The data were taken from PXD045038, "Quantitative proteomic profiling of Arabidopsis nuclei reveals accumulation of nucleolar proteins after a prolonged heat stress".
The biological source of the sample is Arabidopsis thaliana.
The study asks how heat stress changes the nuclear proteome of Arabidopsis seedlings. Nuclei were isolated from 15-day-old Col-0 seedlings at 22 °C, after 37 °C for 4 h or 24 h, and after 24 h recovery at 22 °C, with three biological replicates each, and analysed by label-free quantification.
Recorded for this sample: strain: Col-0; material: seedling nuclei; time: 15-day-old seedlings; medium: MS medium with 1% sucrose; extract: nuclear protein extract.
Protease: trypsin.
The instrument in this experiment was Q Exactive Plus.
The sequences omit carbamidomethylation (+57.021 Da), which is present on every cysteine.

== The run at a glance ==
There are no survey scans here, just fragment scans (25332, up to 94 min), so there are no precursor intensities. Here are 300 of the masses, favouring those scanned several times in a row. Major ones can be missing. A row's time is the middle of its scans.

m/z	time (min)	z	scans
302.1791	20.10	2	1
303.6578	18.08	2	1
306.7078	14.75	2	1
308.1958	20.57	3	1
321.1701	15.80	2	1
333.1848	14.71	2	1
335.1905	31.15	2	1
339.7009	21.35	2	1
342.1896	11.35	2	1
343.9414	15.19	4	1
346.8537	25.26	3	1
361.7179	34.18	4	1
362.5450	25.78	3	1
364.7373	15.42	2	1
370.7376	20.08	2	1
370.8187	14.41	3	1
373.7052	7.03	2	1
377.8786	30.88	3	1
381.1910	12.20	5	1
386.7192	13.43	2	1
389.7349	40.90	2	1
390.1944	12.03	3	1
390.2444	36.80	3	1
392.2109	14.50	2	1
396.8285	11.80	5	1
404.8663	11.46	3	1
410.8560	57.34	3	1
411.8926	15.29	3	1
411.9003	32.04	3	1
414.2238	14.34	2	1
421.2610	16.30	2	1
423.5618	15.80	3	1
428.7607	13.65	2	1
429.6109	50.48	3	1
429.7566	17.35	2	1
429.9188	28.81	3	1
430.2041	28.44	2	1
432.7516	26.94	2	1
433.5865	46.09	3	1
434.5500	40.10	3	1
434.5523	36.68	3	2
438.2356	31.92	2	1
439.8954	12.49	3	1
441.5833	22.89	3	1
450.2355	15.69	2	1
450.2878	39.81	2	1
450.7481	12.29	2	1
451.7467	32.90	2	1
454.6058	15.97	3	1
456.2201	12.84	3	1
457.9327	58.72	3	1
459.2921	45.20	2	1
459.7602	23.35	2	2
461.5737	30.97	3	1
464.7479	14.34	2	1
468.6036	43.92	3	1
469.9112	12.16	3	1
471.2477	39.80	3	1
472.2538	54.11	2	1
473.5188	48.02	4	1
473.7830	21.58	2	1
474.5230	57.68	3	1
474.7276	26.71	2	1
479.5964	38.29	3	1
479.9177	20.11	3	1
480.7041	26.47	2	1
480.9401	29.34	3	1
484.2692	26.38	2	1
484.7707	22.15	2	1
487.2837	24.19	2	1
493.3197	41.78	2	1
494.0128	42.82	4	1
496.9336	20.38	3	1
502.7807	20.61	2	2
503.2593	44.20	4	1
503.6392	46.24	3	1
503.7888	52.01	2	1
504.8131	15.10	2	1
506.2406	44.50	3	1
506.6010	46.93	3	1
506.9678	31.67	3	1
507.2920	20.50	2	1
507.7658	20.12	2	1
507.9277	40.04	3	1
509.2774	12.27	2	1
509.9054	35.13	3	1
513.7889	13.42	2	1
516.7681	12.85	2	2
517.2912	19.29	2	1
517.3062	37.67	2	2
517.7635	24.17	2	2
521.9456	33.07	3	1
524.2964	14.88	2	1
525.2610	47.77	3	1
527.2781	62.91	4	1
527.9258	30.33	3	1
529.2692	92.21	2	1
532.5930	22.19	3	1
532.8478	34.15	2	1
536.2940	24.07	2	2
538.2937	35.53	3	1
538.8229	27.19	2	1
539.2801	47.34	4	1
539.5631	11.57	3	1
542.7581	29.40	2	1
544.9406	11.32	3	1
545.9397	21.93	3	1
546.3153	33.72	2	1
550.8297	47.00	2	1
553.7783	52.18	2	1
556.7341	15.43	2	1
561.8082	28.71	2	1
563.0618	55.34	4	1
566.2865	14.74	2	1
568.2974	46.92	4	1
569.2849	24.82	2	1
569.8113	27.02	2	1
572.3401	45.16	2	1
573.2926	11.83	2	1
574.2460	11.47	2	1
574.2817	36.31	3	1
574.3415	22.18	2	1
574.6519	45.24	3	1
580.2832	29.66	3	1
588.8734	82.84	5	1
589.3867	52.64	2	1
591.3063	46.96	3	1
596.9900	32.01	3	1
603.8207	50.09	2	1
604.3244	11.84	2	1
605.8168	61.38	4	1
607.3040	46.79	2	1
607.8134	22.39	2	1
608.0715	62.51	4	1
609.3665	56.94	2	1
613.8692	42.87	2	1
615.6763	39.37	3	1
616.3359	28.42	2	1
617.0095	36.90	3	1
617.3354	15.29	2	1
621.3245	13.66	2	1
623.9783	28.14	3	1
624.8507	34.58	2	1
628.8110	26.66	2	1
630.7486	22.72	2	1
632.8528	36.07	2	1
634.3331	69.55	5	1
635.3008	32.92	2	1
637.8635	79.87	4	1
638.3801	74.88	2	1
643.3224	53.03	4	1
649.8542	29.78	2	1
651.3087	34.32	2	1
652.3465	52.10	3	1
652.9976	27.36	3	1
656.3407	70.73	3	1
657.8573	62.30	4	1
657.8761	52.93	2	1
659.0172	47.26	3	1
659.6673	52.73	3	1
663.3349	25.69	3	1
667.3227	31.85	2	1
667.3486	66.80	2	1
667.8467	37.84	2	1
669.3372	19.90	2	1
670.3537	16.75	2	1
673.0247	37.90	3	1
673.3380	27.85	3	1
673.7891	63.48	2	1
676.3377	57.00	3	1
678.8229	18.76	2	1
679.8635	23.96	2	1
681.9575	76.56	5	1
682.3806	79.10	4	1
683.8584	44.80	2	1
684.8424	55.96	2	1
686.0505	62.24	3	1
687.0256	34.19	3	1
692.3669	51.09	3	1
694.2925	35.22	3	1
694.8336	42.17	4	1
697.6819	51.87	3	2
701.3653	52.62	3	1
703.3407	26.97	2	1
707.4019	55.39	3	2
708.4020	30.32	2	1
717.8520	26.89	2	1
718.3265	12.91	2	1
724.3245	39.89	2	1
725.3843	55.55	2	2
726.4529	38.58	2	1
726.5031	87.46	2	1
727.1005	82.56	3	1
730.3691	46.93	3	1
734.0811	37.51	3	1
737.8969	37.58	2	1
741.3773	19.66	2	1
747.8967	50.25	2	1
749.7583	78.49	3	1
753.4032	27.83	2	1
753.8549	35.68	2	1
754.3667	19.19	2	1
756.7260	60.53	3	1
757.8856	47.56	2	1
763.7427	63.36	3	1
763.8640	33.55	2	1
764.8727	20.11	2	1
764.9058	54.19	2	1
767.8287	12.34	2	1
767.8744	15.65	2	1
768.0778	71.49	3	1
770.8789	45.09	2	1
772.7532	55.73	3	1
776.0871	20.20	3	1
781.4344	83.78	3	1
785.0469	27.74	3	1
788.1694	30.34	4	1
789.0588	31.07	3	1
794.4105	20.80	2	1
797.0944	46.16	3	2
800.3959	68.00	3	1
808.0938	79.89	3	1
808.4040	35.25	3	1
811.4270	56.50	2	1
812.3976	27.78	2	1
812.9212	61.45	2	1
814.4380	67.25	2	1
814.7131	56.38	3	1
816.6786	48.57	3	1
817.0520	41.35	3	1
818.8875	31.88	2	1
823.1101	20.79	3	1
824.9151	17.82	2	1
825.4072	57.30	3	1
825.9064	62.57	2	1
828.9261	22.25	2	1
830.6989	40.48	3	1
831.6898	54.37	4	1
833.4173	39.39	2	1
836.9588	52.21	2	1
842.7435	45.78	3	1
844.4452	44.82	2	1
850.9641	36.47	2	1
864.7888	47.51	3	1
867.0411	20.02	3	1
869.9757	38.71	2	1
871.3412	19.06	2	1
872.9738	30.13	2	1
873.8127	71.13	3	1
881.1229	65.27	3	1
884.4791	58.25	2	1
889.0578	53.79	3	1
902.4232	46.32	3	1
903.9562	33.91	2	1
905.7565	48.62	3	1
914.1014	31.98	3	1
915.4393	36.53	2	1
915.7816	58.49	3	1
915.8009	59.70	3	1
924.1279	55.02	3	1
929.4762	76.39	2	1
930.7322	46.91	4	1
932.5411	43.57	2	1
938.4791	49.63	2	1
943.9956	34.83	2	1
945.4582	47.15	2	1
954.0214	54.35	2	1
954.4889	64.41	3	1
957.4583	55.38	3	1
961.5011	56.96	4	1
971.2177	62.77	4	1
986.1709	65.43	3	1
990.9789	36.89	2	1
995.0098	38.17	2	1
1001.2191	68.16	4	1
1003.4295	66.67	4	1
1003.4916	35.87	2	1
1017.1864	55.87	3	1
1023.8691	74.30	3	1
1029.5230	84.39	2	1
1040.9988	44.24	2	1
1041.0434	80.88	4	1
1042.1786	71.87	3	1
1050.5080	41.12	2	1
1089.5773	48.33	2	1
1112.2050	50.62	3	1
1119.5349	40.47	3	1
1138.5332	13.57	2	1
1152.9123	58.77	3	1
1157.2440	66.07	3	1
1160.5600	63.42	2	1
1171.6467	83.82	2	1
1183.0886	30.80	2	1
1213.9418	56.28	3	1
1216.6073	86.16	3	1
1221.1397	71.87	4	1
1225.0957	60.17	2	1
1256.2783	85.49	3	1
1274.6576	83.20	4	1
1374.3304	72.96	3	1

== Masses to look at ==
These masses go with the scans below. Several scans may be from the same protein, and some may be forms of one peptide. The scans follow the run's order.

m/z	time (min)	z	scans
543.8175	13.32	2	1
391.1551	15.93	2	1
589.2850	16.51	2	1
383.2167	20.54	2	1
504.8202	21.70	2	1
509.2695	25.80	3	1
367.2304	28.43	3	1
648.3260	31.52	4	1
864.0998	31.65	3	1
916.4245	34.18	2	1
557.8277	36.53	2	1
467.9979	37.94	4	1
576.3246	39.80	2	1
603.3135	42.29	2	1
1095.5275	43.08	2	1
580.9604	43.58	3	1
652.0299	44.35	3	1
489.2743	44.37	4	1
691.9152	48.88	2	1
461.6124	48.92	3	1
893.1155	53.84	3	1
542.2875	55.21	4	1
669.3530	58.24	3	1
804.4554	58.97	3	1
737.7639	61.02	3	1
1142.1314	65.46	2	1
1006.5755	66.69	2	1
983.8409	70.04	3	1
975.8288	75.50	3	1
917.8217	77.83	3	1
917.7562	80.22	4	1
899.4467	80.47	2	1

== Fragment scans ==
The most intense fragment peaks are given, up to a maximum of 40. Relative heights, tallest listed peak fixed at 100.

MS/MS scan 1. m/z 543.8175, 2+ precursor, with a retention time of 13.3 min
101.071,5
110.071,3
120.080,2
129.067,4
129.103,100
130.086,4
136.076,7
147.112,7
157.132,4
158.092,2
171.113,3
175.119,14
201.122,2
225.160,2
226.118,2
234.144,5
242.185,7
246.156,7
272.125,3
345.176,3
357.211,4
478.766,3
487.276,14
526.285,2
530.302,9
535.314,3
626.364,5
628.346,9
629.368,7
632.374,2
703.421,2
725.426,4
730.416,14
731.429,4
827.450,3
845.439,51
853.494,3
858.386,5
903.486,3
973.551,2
Call: LKDTVNQLR (prob. 99%)
Identified fragments: 175.119 [y1] | 530.302 [y4] | 629.368 [y5] | 730.416 [y6] | 845.439 [y7] | 973.551 [y8] | 487.276 [y8^2] | 242.185 [b2] | 357.211 [b3] | 158.092 [y1-17] | 827.450 [y7-18] | 478.766 [y8-17^2] | 225.160 [b2-17] | 535.314 [precursor-17^2] | 201.122 [int TV] | 345.176 [int KDT] | 101.071 [imm(Q)]

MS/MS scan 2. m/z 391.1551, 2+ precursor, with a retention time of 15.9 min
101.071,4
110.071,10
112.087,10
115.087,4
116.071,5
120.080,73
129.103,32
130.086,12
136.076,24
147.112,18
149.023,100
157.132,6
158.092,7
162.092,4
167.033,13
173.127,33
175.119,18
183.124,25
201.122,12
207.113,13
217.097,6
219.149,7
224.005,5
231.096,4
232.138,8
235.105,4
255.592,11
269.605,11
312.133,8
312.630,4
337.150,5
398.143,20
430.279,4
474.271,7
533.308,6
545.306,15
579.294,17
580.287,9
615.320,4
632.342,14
Call: not identified

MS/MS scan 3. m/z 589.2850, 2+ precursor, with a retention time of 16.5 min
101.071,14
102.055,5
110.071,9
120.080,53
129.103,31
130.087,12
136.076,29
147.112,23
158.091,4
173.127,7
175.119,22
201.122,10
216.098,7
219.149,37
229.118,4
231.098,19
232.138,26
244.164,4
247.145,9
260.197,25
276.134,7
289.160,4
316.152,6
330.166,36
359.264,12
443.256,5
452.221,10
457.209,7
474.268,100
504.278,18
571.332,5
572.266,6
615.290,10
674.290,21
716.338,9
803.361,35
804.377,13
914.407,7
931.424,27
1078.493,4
Call: VFQSTYYNR (prob. 99%)
Identified fragments: 175.119 [y1] | 289.160 [y2] | 452.221 [y3] | 615.290 [y4] | 716.338 [y5] | 803.361 [y6] | 931.424 [y7] | 1078.493 [y8] | 247.145 [b2] | 158.091 [y1-17] | 914.407 [y7-17] | 457.209 [y7-18^2] | 219.149 [a2] | 101.071 [imm(Q)] | 120.080 [imm(F)] | 136.076 [imm(Y)]

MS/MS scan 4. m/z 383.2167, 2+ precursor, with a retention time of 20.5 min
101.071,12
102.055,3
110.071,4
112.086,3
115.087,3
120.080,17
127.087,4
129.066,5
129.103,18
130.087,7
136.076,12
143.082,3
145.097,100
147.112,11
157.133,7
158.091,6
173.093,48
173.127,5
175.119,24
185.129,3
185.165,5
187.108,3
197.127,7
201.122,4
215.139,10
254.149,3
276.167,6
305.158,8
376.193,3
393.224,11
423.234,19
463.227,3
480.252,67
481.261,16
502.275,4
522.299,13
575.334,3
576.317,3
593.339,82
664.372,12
Call: TALSAFR (prob. 99%)
Identified fragments: 175.119 [y1] | 393.224 [y3] | 480.252 [y4] | 593.339 [y5] | 664.372 [y6] | 173.093 [b2] | 158.091 [y1-17] | 305.158 [y2-17] | 376.193 [y3-17] | 463.227 [y4-17] | 575.334 [y5-18] | 576.317 [y5-17] | 145.097 [a2] | 157.133 [int AL-28] | 173.127 [int LS-28] | 185.129 [int AL] | 201.122 [int LS] | 112.086 [imm(R-17)] | 120.080 [imm(F)]

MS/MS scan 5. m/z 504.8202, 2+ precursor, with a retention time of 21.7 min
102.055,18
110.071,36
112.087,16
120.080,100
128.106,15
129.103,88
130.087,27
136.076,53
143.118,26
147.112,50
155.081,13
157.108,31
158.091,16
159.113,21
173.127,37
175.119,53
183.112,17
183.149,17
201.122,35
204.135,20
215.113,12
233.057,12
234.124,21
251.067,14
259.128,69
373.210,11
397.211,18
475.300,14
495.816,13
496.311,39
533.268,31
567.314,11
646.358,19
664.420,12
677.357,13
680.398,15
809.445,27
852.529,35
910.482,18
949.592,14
Call: RPSPLILGR (prob. 90%)
Identified fragments: 175.119 [y1] | 852.529 [y8] | 664.420 [b6] | 157.108 [y1-18] | 158.091 [y1-17] | 215.113 [y2-17] | 495.816 [precursor-18^2] | 496.311 [precursor-17^2] | 112.087 [imm(R-17)]
Likely co-fragmented peptide: VTELAVSYK, 2+, precursor 505.28. Ions: 147.112 [y1] | 201.122 [b2] | 397.211 [y3] | 567.314 [y5] | 680.398 [y6] | 809.445 [y7] | 910.482 [y8]

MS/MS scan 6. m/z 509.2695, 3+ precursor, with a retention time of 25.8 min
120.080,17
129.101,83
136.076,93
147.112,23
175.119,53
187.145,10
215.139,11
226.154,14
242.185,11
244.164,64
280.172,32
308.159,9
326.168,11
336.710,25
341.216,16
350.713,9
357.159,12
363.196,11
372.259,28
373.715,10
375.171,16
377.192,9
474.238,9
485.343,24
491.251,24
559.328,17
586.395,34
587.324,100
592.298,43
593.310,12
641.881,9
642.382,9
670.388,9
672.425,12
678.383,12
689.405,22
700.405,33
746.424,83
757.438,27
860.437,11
Call: unassigned

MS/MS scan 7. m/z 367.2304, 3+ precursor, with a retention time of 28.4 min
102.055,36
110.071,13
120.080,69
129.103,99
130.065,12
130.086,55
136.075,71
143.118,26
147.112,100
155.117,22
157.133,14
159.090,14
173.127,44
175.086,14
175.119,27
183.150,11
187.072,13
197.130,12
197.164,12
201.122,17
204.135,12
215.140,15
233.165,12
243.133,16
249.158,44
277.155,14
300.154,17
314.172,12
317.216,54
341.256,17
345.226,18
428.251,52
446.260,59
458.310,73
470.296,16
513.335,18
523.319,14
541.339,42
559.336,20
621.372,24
Call: KVLEALEGLK (prob. 99%)
Identified fragments: 147.112 [y1] | 317.216 [y3] | 446.260 [y4] | 559.336 [y5] | 341.256 [b3] | 470.296 [b4] | 541.339 [b5] | 129.103 [y1-18] | 130.086 [y1-17] | 428.251 [y4-18] | 523.319 [b5-18] | 513.335 [a5] | 300.154 [int LEG] | 314.172 [int LEA] | 102.055 [imm(E)]

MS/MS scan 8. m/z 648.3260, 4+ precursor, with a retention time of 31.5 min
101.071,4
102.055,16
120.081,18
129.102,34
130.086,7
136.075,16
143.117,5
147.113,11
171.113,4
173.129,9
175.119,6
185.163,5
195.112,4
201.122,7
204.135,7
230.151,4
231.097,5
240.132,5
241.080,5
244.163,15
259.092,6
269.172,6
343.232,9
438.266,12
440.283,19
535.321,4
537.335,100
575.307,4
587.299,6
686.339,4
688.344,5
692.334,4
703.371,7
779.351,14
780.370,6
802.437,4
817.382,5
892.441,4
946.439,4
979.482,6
Call: TKDELTEEESLSGKDYLDPPPVK (prob. 90%)
Identified fragments: 147.113 [y1] | 343.232 [y3] | 440.283 [y4] | 537.335 [y5] | 269.172 [y5^2] | 230.151 [b2] | 587.299 [b5] | 688.344 [b6] | 817.382 [b7] | 946.439 [b8] | 129.102 [y1-18] | 130.086 [y1-17] | 173.129 [int SL-28] | 195.112 [int PP] | 201.122 [int SL] | 231.097 [int TE] | 241.080 [int EE-18] | 259.092 [int EE] | 102.055 [imm(E)] | 136.075 [imm(Y)]

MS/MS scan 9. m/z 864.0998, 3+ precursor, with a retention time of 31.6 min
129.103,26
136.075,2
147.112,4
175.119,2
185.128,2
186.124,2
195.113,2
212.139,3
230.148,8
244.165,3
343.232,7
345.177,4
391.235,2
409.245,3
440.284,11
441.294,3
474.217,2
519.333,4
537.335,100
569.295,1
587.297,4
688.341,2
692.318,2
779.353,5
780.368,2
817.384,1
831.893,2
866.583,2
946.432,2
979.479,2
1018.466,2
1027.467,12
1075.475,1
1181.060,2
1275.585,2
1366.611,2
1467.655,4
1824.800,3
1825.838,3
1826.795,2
Same neutral mass as scan 8, in a different charge state and at about the same time. Recurring here: scan 8's b5, b6, b7, b8, y1, y3, y4 and y5.
Call: TKDELTEEESLSGKDYLDPPPVK (prob. 99%)
Identified fragments: 147.112 [y1] | 343.232 [y3] | 440.284 [y4] | 537.335 [y5] | 1181.060 [y21^2] | 230.148 [b2] | 345.177 [b3] | 474.217 [b4] | 587.297 [b5] | 688.341 [b6] | 817.384 [b7] | 946.432 [b8] | 1075.475 [b9] | 1275.585 [b11] | 831.893 [b15^2] | 1825.838 [b16] | 1027.467 [b18^2] | 129.103 [y1-18] | 212.139 [b2-18] | 569.295 [b5-18] | 1018.466 [b18-18^2] | 186.124 [int GK] | 195.113 [int PP] | 391.235 [int PPPV] | 136.075 [imm(Y)]

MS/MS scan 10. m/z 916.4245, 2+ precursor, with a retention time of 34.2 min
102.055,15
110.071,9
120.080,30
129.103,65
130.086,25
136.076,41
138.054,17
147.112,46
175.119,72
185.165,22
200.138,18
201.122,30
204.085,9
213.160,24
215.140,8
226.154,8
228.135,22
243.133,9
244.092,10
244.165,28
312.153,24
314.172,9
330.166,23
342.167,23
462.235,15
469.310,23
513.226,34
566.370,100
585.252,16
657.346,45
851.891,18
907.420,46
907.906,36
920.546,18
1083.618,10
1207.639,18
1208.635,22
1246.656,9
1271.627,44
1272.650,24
Call: ESLLEETEEDYYRR (prob. 90%)
Identified fragments: 175.119 [y1] | 657.346 [y4] | 851.891 [y13^2] | 330.166 [b3] | 312.153 [b3-18] | 102.055 [a1] | 907.420 [precursor-18^2] | 907.906 [precursor-17^2] | 136.076 [imm(Y)]

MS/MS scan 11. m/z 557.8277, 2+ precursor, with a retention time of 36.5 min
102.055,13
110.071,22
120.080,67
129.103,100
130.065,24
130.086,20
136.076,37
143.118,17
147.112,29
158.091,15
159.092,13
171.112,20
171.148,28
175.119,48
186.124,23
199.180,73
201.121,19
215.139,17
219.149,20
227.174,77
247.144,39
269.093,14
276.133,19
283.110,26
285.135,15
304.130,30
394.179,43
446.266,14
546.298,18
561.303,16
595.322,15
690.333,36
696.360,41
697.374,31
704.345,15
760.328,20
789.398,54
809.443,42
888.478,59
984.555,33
Call: LLVVEDLSAR (prob. 99%)
Identified fragments: 175.119 [y1] | 446.266 [y4] | 561.303 [y5] | 690.333 [y6] | 789.398 [y7] | 888.478 [y8] | 227.174 [b2] | 158.091 [y1-17] | 984.555 [y9-17] | 199.180 [a2] | 102.055 [imm(E)]

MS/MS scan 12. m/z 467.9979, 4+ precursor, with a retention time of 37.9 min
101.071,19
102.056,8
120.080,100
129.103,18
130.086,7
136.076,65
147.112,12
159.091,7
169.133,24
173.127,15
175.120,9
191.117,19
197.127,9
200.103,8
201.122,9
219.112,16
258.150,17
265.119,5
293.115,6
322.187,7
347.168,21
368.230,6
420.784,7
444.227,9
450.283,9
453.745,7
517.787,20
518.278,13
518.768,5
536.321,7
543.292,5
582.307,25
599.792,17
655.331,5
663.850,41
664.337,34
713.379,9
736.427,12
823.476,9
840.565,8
Call: FAQPVYEAIRDEFRK (prob. 99%)
Identified fragments: 147.112 [y1] | 450.283 [y3] | 517.787 [y8^2] | 582.307 [y9^2] | 663.850 [y10^2] | 713.379 [y11^2] | 219.112 [b2] | 347.168 [b3] | 444.227 [b4] | 543.292 [b5] | 129.103 [y1-18] | 130.086 [y1-17] | 655.331 [y10-17^2] | 191.117 [a2] | 169.133 [int PV-28] | 197.127 [int PV] | 200.103 [int AQ] | 265.119 [int YE-28] | 293.115 [int YE] | 101.071 [imm(Q)] | 102.056 [imm(E)] | 120.080 [imm(F)] | 136.076 [imm(Y)]

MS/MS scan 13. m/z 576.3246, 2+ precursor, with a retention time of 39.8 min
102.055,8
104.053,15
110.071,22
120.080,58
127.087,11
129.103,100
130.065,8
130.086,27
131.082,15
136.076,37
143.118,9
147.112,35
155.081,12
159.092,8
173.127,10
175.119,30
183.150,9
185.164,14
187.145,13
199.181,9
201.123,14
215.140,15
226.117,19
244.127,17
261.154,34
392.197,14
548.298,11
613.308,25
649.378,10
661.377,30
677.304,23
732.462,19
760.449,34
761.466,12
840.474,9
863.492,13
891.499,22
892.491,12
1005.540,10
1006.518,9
Call: RFPFLVMNK (prob. 99%)
Identified fragments: 147.112 [y1] | 261.154 [y2] | 392.197 [y3] | 548.298 [b4] | 661.377 [b5] | 760.449 [b6] | 891.499 [b7] | 1005.540 [b8] | 129.103 [y1-18] | 130.086 [y1-17] | 244.127 [y2-17] | 863.492 [a7] | 104.053 [imm(M)] | 120.080 [imm(F)]

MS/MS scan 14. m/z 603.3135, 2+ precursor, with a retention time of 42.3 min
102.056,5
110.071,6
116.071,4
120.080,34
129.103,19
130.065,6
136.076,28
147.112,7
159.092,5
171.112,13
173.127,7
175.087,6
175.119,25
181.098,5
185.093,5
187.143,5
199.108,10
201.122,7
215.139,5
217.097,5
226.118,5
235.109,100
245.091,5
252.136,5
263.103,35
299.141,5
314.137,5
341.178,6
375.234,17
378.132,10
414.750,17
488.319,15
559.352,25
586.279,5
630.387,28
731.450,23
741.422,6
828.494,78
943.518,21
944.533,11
Call: DFDPTAAISLR (prob. 99%)
Identified fragments: 175.119 [y1] | 375.234 [y3] | 488.319 [y4] | 559.352 [y5] | 630.387 [y6] | 731.450 [y7] | 828.494 [y8] | 414.750 [y8^2] | 943.518 [y9] | 263.103 [b2] | 378.132 [b3] | 245.091 [b2-18] | 235.109 [a2] | 171.112 [int PT-28] | 173.127 [int IS-28] | 181.098 [int PT-18] | 199.108 [int PT] | 201.122 [int IS] | 314.137 [int DPT] | 120.080 [imm(F)]

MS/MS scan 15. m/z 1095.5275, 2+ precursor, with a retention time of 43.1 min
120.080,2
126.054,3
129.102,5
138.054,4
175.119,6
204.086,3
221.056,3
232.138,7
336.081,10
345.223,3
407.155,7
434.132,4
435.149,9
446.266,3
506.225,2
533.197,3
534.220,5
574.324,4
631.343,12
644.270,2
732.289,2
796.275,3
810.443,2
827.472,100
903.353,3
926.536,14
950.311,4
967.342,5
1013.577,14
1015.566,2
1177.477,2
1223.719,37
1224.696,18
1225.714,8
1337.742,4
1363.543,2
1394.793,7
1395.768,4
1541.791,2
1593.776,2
Call: none found

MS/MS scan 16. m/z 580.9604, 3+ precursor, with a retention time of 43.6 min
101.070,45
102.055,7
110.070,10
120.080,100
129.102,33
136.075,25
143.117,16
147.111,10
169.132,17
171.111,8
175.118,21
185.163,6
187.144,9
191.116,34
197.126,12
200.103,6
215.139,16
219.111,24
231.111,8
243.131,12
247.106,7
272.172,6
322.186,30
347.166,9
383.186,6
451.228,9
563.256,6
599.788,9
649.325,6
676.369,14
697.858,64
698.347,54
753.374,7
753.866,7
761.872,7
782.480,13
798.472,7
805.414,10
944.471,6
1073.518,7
Compared with scan 12, this peptide measures about 128.10 Da lighter. Shared peaks include that scan's b2 and b3. Moved by the same mass, divided by the ion's charge: scan 12's y3 to 322.186 (y2 here), y10^2 to 599.788 (y9^2 here), y11^2 to 649.325 (y10^2 here).
Call: FAQPVYEAIRDEFR (prob. 99%)
Identified fragments: 175.118 [y1] | 322.186 [y2] | 451.228 [y3] | 599.788 [y9^2] | 649.325 [y10^2] | 697.858 [y11^2] | 761.872 [y12^2] | 219.111 [b2] | 347.166 [b3] | 753.374 [y12-17^2] | 191.116 [a2] | 169.132 [int PV-28] | 197.126 [int PV] | 200.103 [int AQ] | 101.070 [imm(Q)] | 102.055 [imm(E)] | 120.080 [imm(F)] | 136.075 [imm(Y)]

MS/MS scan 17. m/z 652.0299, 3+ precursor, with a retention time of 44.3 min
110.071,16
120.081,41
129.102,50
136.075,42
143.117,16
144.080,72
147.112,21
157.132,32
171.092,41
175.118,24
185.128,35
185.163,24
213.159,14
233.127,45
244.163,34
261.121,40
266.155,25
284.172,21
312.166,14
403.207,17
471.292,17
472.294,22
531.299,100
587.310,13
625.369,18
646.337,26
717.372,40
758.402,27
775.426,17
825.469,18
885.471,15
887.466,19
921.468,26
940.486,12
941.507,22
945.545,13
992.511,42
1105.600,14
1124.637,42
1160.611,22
Call: LALIREELEGLADPMRK (prob. 99%)
Identified fragments: 147.112 [y1] | 531.299 [y4] | 266.155 [y4^2] | 646.337 [y5] | 717.372 [y6] | 887.466 [y8] | 885.471 [y15^2] | 185.128 [b2] | 825.469 [b7] | 1124.637 [b10] | 129.102 [y1-18] | 157.132 [a2]

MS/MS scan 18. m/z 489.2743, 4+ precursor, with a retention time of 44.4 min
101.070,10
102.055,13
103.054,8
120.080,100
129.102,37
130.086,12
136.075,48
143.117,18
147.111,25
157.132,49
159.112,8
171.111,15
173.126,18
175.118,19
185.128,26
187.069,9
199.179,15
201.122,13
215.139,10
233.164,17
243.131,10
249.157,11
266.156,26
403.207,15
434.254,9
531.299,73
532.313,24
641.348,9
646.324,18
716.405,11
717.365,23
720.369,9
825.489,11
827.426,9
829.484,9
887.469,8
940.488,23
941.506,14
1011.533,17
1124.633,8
The same neutral mass as scan 17, at another charge and at about the same time. Recurring here: that scan's b2, b10, y1, y4, y4^2, y5, y6 and y8.
Call: LALIREELEGLADPMRK (prob. 99%)
Identified fragments: 147.111 [y1] | 434.254 [y3] | 531.299 [y4] | 266.156 [y4^2] | 646.324 [y5] | 717.365 [y6] | 887.469 [y8] | 185.128 [b2] | 825.489 [b7] | 1124.633 [b10] | 129.102 [y1-18] | 130.086 [y1-17] | 157.132 [a2] | 102.055 [imm(E)]

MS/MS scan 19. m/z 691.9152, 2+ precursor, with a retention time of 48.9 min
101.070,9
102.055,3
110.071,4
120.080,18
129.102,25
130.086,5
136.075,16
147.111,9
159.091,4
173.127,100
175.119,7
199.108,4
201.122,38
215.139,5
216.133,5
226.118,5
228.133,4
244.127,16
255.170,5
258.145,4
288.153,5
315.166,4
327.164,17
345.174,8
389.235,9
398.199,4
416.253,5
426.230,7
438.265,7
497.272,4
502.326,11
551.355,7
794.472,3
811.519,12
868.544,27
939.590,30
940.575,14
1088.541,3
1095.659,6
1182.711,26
Call: TVSGVAGPLVILEK (prob. 99%)
Identified fragments: 147.111 [y1] | 389.235 [y3] | 502.326 [y4] | 811.519 [y7] | 868.544 [y8] | 939.590 [y9] | 1095.659 [y11] | 1182.711 [y12] | 201.122 [b2] | 288.153 [b3] | 345.174 [b4] | 129.102 [y1-18] | 130.086 [y1-17] | 258.145 [y2-18] | 327.164 [b4-18] | 426.230 [b5-18] | 497.272 [b6-18] | 173.127 [a2] | 226.118 [int AGP] | 228.133 [int GVA] | 244.127 [int VSG] | 315.166 [int SGVA] | 102.055 [imm(E)]

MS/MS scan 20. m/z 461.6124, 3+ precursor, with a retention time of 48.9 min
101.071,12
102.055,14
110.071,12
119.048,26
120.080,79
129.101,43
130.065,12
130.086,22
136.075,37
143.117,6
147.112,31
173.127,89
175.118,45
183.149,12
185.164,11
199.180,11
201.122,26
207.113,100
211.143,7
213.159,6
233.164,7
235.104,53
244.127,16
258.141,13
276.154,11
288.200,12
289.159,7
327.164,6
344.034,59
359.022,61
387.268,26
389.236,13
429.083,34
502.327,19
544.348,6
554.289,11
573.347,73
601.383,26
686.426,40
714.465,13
The same neutral mass as scan 19, at another charge and at about the same time. The peaks in common include that scan's b2, y1, y3 and y4.
Call: TVSGVAGPLVILEK (prob. 99%)
Identified fragments: 147.112 [y1] | 276.154 [y2] | 389.236 [y3] | 502.327 [y4] | 601.383 [y5] | 714.465 [y6] | 201.122 [b2] | 129.101 [y1-18] | 130.086 [y1-17] | 258.141 [y2-18] | 130.065 [y2-17^2] | 327.164 [b4-18] | 554.289 [b7-18] | 173.127 [a2] | 244.127 [int VSG] | 102.055 [imm(E)]

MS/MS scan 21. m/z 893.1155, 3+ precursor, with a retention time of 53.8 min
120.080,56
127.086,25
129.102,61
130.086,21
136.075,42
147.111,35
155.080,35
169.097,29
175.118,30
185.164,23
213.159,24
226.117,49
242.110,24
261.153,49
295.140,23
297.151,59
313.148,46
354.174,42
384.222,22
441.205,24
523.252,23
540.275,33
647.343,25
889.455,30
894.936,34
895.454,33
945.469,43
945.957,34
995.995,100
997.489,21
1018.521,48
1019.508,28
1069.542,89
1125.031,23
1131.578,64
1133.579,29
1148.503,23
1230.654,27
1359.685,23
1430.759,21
Call: VSGPAQFTTSGDVAEVIEELRTENK (prob. 99%)
Identified fragments: 147.111 [y1] | 261.153 [y2] | 647.343 [y5] | 1018.521 [y8] | 1131.578 [y9] | 1230.654 [y10] | 1359.685 [y11] | 1430.759 [y12] | 894.936 [y16^2] | 945.469 [y17^2] | 995.995 [y18^2] | 1069.542 [y19^2] | 1133.579 [y20^2] | 540.275 [b6] | 889.455 [b9] | 1148.503 [b12] | 129.102 [y1-18] | 130.086 [y1-17] | 1125.031 [y20-17^2] | 169.097 [b2-18] | 226.117 [b3-18] | 523.252 [b6-17] | 127.086 [int GP-28] | 155.080 [int GP] | 185.164 [int VI-28] | 213.159 [int VI] | 242.110 [int SGP] | 297.151 [int PAQ] | 313.148 [int SGPA] | 354.174 [int GPAQ] | 120.080 [imm(F)]

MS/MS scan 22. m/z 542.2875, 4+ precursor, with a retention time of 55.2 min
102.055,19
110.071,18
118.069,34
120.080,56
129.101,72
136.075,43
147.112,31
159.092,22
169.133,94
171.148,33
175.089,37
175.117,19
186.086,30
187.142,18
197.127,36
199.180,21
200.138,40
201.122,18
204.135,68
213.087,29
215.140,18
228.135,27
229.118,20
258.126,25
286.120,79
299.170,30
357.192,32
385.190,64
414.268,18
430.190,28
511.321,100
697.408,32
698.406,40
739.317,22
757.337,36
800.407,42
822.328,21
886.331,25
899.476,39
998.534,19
Call: DAKDPETLANLVVCSLHVGK (prob. 90%)
Identified fragments: 147.112 [y1] | 204.135 [y2] | 800.407 [y7] | 899.476 [y8] | 998.534 [y9] | 430.190 [b4] | 757.337 [b7] | 129.101 [y1-18] | 739.317 [b7-18] | 299.170 [int LAN] | 102.055 [imm(E)] | 110.071 [imm(H)]

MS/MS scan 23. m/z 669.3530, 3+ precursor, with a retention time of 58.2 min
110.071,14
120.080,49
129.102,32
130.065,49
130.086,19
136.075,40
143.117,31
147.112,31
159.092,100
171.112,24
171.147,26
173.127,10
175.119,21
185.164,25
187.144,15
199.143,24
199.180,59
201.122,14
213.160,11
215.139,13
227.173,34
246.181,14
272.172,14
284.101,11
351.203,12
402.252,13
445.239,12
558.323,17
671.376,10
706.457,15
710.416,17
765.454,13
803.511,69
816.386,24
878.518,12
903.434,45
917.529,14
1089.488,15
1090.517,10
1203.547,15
Call: VAYRPNDSWNPFSLIVK (prob. 99%)
Identified fragments: 147.112 [y1] | 246.181 [y2] | 706.457 [y6] | 803.511 [y7] | 402.252 [y7^2] | 917.529 [y8] | 171.112 [b2] | 816.386 [b7] | 903.434 [b8] | 1089.488 [b9] | 1203.547 [b10] | 129.102 [y1-18] | 130.086 [y1-17] | 143.117 [a2] | 173.127 [int SL-28] | 185.164 [int IV-28] | 199.180 [int LI-28] | 201.122 [int SL] | 213.160 [int IV] | 227.173 [int LI] | 445.239 [int PFSL] | 558.323 [int PFSLI] | 120.080 [imm(F)] | 136.075 [imm(Y)] | 159.092 [imm(W)]

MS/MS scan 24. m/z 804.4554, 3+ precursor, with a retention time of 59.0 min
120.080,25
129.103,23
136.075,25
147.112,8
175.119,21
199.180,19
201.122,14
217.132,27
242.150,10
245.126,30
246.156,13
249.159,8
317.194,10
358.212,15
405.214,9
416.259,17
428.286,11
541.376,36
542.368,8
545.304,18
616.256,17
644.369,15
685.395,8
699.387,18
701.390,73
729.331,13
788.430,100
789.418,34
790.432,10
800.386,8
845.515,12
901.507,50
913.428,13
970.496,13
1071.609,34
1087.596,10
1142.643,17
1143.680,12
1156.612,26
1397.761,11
Call: KVTVLPSTSAGDIAGLLSGVEVAAR (prob. 99%)
Identified fragments: 175.119 [y1] | 246.156 [y2] | 317.194 [y3] | 416.259 [y4] | 545.304 [y5] | 644.369 [y6] | 701.390 [y7] | 788.430 [y8] | 901.507 [y9] | 1071.609 [y11] | 1142.643 [y12] | 428.286 [b4] | 541.376 [b5] | 1156.612 [b12] | 1397.761 [b15] | 699.387 [b15^2] | 201.122 [int VT] | 242.150 [int IAG]

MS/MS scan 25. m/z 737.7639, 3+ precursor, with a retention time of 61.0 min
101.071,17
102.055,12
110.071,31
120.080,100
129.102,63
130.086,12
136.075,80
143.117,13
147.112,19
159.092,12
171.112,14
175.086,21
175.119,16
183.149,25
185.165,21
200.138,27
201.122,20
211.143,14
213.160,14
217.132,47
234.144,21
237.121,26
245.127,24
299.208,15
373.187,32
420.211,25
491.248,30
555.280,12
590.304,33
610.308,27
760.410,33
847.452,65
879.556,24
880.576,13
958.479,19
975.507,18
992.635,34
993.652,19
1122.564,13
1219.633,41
Call: AKVPLSILGLPFQSGIVAGESK (prob. 99%)
Identified fragments: 147.112 [y1] | 234.144 [y2] | 420.211 [y4] | 491.248 [y5] | 590.304 [y6] | 760.410 [y8] | 847.452 [y9] | 975.507 [y10] | 1122.564 [y11] | 1219.633 [y12] | 610.308 [y12^2] | 200.138 [b2] | 299.208 [b3] | 879.556 [b9] | 992.635 [b10] | 129.102 [y1-18] | 130.086 [y1-17] | 237.121 [y5-18^2] | 958.479 [y10-17] | 143.117 [int LG-28] | 171.112 [int LG] | 183.149 [int PL-28] | 185.165 [int IV-28] | 201.122 [int LS] | 211.143 [int PL] | 213.160 [int IV] | 217.132 [int PF-28] | 245.127 [int PF] | 373.187 [int PFQ] | 101.071 [imm(Q)] | 102.055 [imm(E)] | 120.080 [imm(F)]

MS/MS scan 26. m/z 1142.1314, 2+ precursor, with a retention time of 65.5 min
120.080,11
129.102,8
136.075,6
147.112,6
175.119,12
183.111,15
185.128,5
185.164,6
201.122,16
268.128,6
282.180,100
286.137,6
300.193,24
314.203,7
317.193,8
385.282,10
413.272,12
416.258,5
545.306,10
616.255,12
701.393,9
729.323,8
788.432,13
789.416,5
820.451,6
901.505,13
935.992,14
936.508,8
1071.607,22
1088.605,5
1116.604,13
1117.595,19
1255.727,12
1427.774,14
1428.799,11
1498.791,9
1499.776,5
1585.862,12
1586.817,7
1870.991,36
Compared with scan 24, the neutral mass is about 128.10 Da lighter. The peaks in common include that scan's y1, y3, y4, y5, y7, y8, y9 and y11. Moved by the same mass: that scan's b4 to 300.193 (b3 here), b5 to 413.272 (b4 here).
Call: VTVLPSTSAGDIAGLLSGVEVAAR (prob. 99%)
Identified fragments: 175.119 [y1] | 317.193 [y3] | 416.258 [y4] | 545.306 [y5] | 701.393 [y7] | 788.432 [y8] | 901.505 [y9] | 1071.607 [y11] | 1255.727 [y13] | 1427.774 [y15] | 1585.862 [y17] | 1870.991 [y20] | 935.992 [y20^2] | 201.122 [b2] | 300.193 [b3] | 413.272 [b4] | 183.111 [b2-18] | 282.180 [b3-18] | 385.282 [a4] | 185.128 [int IA] | 268.128 [int PST-18] | 286.137 [int PST]

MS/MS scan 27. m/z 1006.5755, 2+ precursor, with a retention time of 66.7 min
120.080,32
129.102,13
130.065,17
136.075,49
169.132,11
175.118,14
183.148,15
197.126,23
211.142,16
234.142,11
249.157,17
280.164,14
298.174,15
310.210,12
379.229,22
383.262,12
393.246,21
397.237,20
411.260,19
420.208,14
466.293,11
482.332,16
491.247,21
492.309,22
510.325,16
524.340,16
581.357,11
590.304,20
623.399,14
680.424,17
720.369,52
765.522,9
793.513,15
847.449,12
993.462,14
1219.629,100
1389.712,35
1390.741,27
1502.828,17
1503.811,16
Against scan 25, this peptide measures about 199.13 Da lighter. Recurring here: that scan's y2, y4, y5, y6, y9 and y12. Shifted by that mass: scan 25's b9 to 680.424 (b7 here), b10 to 793.513 (b8 here).
Call: VPLSILGLPFQSGIVAGESK (prob. 99%)
Identified fragments: 234.142 [y2] | 420.208 [y4] | 491.247 [y5] | 590.304 [y6] | 847.449 [y9] | 1219.629 [y12] | 1389.712 [y14] | 1502.828 [y15] | 197.126 [b2] | 310.210 [b3] | 397.237 [b4] | 510.325 [b5] | 623.399 [b6] | 680.424 [b7] | 793.513 [b8] | 129.102 [y1-18] | 379.229 [b4-18] | 492.309 [b5-18] | 169.132 [a2] | 482.332 [a5] | 765.522 [a8] | 183.148 [int PL-28] | 211.142 [int PL] | 280.164 [int PLS-18] | 298.174 [int PLS] | 411.260 [int PLSI] | 524.340 [int PLSIL] | 581.357 [int PLSILG] | 120.080 [imm(F)]

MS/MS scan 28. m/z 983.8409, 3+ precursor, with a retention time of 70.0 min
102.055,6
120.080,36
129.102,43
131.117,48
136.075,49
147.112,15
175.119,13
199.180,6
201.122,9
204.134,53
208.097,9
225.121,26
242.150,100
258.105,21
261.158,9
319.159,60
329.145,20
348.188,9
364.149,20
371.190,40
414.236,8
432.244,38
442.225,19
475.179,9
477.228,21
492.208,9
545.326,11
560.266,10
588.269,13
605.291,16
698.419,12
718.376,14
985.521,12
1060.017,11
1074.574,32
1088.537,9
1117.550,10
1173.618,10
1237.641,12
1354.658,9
Call: IQEAYLIFQDFSEKYPMTSLILN[Deamidated]GK (prob. 99%)
Identified fragments: 147.112 [y1] | 204.134 [y2] | 319.159 [y3] | 432.244 [y4] | 545.326 [y5] | 1074.574 [y10] | 1237.641 [y11] | 1060.017 [y18^2] | 1354.658 [y23^2] | 242.150 [b2] | 371.190 [b3] | 442.225 [b4] | 605.291 [b5] | 718.376 [b6] | 129.102 [y1-18] | 225.121 [b2-17] | 588.269 [b5-17] | 201.122 [int SL] | 258.105 [int QE] | 261.158 [int IF] | 329.145 [int QEA] | 348.188 [int AYL] | 364.149 [int EAY] | 477.228 [int EAYL] | 492.208 [int QEAY] | 102.055 [imm(E)] | 120.080 [imm(F)] | 136.075 [imm(Y)]

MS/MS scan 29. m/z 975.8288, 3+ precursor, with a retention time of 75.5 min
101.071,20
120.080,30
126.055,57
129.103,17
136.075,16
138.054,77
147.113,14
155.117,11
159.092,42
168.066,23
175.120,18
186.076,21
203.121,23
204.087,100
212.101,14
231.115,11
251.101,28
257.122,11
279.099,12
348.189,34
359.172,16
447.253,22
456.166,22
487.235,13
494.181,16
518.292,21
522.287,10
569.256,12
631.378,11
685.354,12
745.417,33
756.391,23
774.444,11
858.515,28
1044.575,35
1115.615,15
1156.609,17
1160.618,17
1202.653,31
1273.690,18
Call: VMQQIDEDHTLTQLASAWLNLAVGGSK (prob. 99%)
Identified fragments: 147.113 [y1] | 348.189 [y4] | 447.253 [y5] | 518.292 [y6] | 631.378 [y7] | 745.417 [y8] | 858.515 [y9] | 1044.575 [y10] | 1115.615 [y11] | 1202.653 [y12] | 1273.690 [y13] | 231.115 [b2] | 359.172 [b3] | 487.235 [b4] | 129.103 [y1-18] | 203.121 [a2] | 101.071 [imm(Q)] | 159.092 [imm(W)]

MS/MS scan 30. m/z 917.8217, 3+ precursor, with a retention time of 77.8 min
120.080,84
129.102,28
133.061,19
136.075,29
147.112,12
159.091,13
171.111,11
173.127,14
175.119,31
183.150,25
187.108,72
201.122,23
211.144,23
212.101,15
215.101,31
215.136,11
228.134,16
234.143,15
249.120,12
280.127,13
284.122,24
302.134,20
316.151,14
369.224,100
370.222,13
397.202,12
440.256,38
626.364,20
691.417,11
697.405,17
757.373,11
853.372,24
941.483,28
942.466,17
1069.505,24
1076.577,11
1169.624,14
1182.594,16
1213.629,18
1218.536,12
Call: DVSLDAGVLSELKELLQDEASVAPPR (prob. 90%)
Identified fragments: 175.119 [y1] | 369.224 [y3] | 440.256 [y4] | 626.364 [y6] | 697.405 [y7] | 941.483 [y9] | 1182.594 [y11] | 215.101 [b2] | 302.134 [b3] | 757.373 [b8] | 284.122 [b3-18] | 397.202 [b4-18] | 187.108 [a2] | 171.111 [int VA] | 173.127 [int SL-28] | 201.122 [int SL] | 228.134 [int AGV] | 316.151 [int SLD]

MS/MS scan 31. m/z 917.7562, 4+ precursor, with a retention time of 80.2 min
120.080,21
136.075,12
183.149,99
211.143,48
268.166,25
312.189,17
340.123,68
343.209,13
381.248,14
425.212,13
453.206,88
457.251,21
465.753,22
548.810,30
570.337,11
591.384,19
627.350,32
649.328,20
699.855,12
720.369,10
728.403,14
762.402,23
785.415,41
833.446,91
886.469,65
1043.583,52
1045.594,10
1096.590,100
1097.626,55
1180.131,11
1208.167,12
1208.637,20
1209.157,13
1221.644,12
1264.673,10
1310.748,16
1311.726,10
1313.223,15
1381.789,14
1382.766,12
Call: DSHIPVLAPLPIGFSVFM[Oxidation]VHLATIPITGTGINPAR (prob. 99%)
Identified fragments: 343.209 [y3] | 457.251 [y4] | 570.337 [y5] | 627.350 [y6] | 728.403 [y7] | 785.415 [y8] | 886.469 [y9] | 1096.590 [y11] | 548.810 [y11^2] | 1381.789 [y14] | 1208.167 [y23^2] | 1264.673 [y24^2] | 1313.223 [y25^2] | 340.123 [b3] | 453.206 [b4] | 649.328 [b6] | 762.402 [b7] | 833.446 [b8] | 465.753 [b9^2] | 1043.583 [b10] | 1310.748 [b13] | 1382.766 [b26-18^2] | 425.212 [a4] | 183.149 [int IP-28] | 211.143 [int IP] | 268.166 [int PIG] | 312.189 [int TIP] | 381.248 [int PVLA] | 591.384 [int PVLAPL] | 120.080 [imm(F)]

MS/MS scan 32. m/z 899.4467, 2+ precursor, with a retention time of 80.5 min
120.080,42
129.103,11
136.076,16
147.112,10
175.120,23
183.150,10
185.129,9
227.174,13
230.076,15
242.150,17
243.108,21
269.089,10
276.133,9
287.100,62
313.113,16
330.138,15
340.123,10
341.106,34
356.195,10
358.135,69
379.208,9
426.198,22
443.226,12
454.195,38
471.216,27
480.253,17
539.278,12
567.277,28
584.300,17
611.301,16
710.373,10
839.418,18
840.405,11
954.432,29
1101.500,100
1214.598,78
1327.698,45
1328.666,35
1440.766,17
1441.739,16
Call: DNGALLIFDEVMTGFR (prob. 98%)
Identified fragments: 175.120 [y1] | 379.208 [y3] | 480.253 [y4] | 611.301 [y5] | 710.373 [y6] | 839.418 [y7] | 954.432 [y8] | 1101.500 [y9] | 1214.598 [y10] | 1327.698 [y11] | 1440.766 [y12] | 230.076 [b2] | 287.100 [b3] | 358.135 [b4] | 471.216 [b5] | 584.300 [b6] | 269.089 [b3-18] | 340.123 [b4-18] | 341.106 [b4-17] | 454.195 [b5-17] | 567.277 [b6-17] | 443.226 [a5] | 185.129 [int AL] | 227.174 [int LL] | 242.150 [int GAL] | 243.108 [int NGA] | 356.195 [int NGAL] | 120.080 [imm(F)]

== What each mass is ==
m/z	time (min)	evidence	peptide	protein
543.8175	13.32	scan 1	LKDTVNQLR	SYP71
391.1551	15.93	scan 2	unlabelled	-
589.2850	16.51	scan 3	VFQSTYYNR	PIP2-6
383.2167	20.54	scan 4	TALSAFR	hypothetical protein (A0A384LIF9)
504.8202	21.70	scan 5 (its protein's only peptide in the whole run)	RPSPLILGR	At4g16563 (rests on one peptide)
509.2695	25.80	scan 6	unlabelled	-
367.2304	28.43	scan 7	KVLEALEGLK	RPS20
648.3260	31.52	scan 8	TKDELTEEESLSGKDYLDPPPVK	PIP2-6
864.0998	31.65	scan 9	TKDELTEEESLSGKDYLDPPPVK	PIP2-6
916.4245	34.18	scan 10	ESLLEETEEDYYRR	Uncharacterized protein (A0A178VJL9)
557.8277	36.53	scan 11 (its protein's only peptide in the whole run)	LLVVEDLSAR	At5g63440 (rests on one peptide)
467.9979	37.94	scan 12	FAQPVYEAIRDEFRK	AED3
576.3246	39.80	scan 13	RFPFLVMNK	Uncharacterized protein (A0A384LI97)
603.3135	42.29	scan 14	DFDPTAAISLR	Uncharacterized protein (A0A384LI97)
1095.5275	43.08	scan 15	unlabelled	-
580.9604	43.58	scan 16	FAQPVYEAIRDEFR	AED3
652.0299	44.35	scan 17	LALIREELEGLADPMRK	hypothetical protein (A0A384LIF9)
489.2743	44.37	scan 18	LALIREELEGLADPMRK	hypothetical protein (A0A384LIF9)
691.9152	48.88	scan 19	TVSGVAGPLVILEK	VHA-B2
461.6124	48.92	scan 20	TVSGVAGPLVILEK	VHA-B2
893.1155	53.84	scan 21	VSGPAQFTTSGDVAEVIEELRTENK	Uncharacterized protein (A0A384LI97)
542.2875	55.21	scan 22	DAKDPETLANLVVCSLHVGK	At1g30630 (or a close relative)
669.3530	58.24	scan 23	VAYRPNDSWNPFSLIVK	Uncharacterized protein (A0A384LI97)
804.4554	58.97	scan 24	KVTVLPSTSAGDIAGLLSGVEVAAR	Uncharacterized protein (A0A384LI97)
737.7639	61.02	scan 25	AKVPLSILGLPFQSGIVAGESK	Uncharacterized protein (A0A384LI97)
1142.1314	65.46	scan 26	VTVLPSTSAGDIAGLLSGVEVAAR	Uncharacterized protein (A0A384LI97)
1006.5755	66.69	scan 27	VPLSILGLPFQSGIVAGESK	Uncharacterized protein (A0A384LI97)
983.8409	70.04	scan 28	IQEAYLIFQDFSEKYPMTSLILN[Deamidated]GK	At1g30630
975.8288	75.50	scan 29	VMQQIDEDHTLTQLASAWLNLAVGGSK	At1g30630 (or a close relative)
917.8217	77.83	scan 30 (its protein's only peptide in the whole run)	DVSLDAGVLSELKELLQDEASVAPPR	Putative peptide transporter protein (Q8VZN7) (rests on one peptide)
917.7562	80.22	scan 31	DSHIPVLAPLPIGFSVFM[Oxidation]VHLATIPITGTGINPAR	PIP2-6
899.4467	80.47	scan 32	DNGALLIFDEVMTGFR	GSA2

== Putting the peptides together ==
- Scans 3, 8, 9 and 31: 3 peptides of Probable aquaporin PIP2-6 (PIP2-6, Q9ZV07). These scans cover residues 2-24, 144-152 and 196-230 of its 289 residues.
- Scans 4, 17 and 18: 2 peptides of hypothetical protein (AXX17_At3g09680, A0A384LIF9). These scans cover residues 48-54 and 85-101 of its 178 residues.
- Scans 12 and 16: 2 peptides of Aspartyl protease AED3 (AED3, O04496). These scans cover residues 336-350 of its 449 residues.
- Scans 13, 14, 21, 23, 24, 25, 26 and 27: 8 peptides of Uncharacterized protein (At3g57990, A0A384LI97). These scans cover residues 17-38, 56-72, 160-184, 210-229 and 252-276 of its 367 residues.
- Scans 22, 28 and 29: 3 peptides of Coatomer subunit epsilon-1 (At1g30630, Q9SA78). These scans cover residues 161-212 and 236-255 of its 292 residues. 2 of the peptides could also come from a close relative.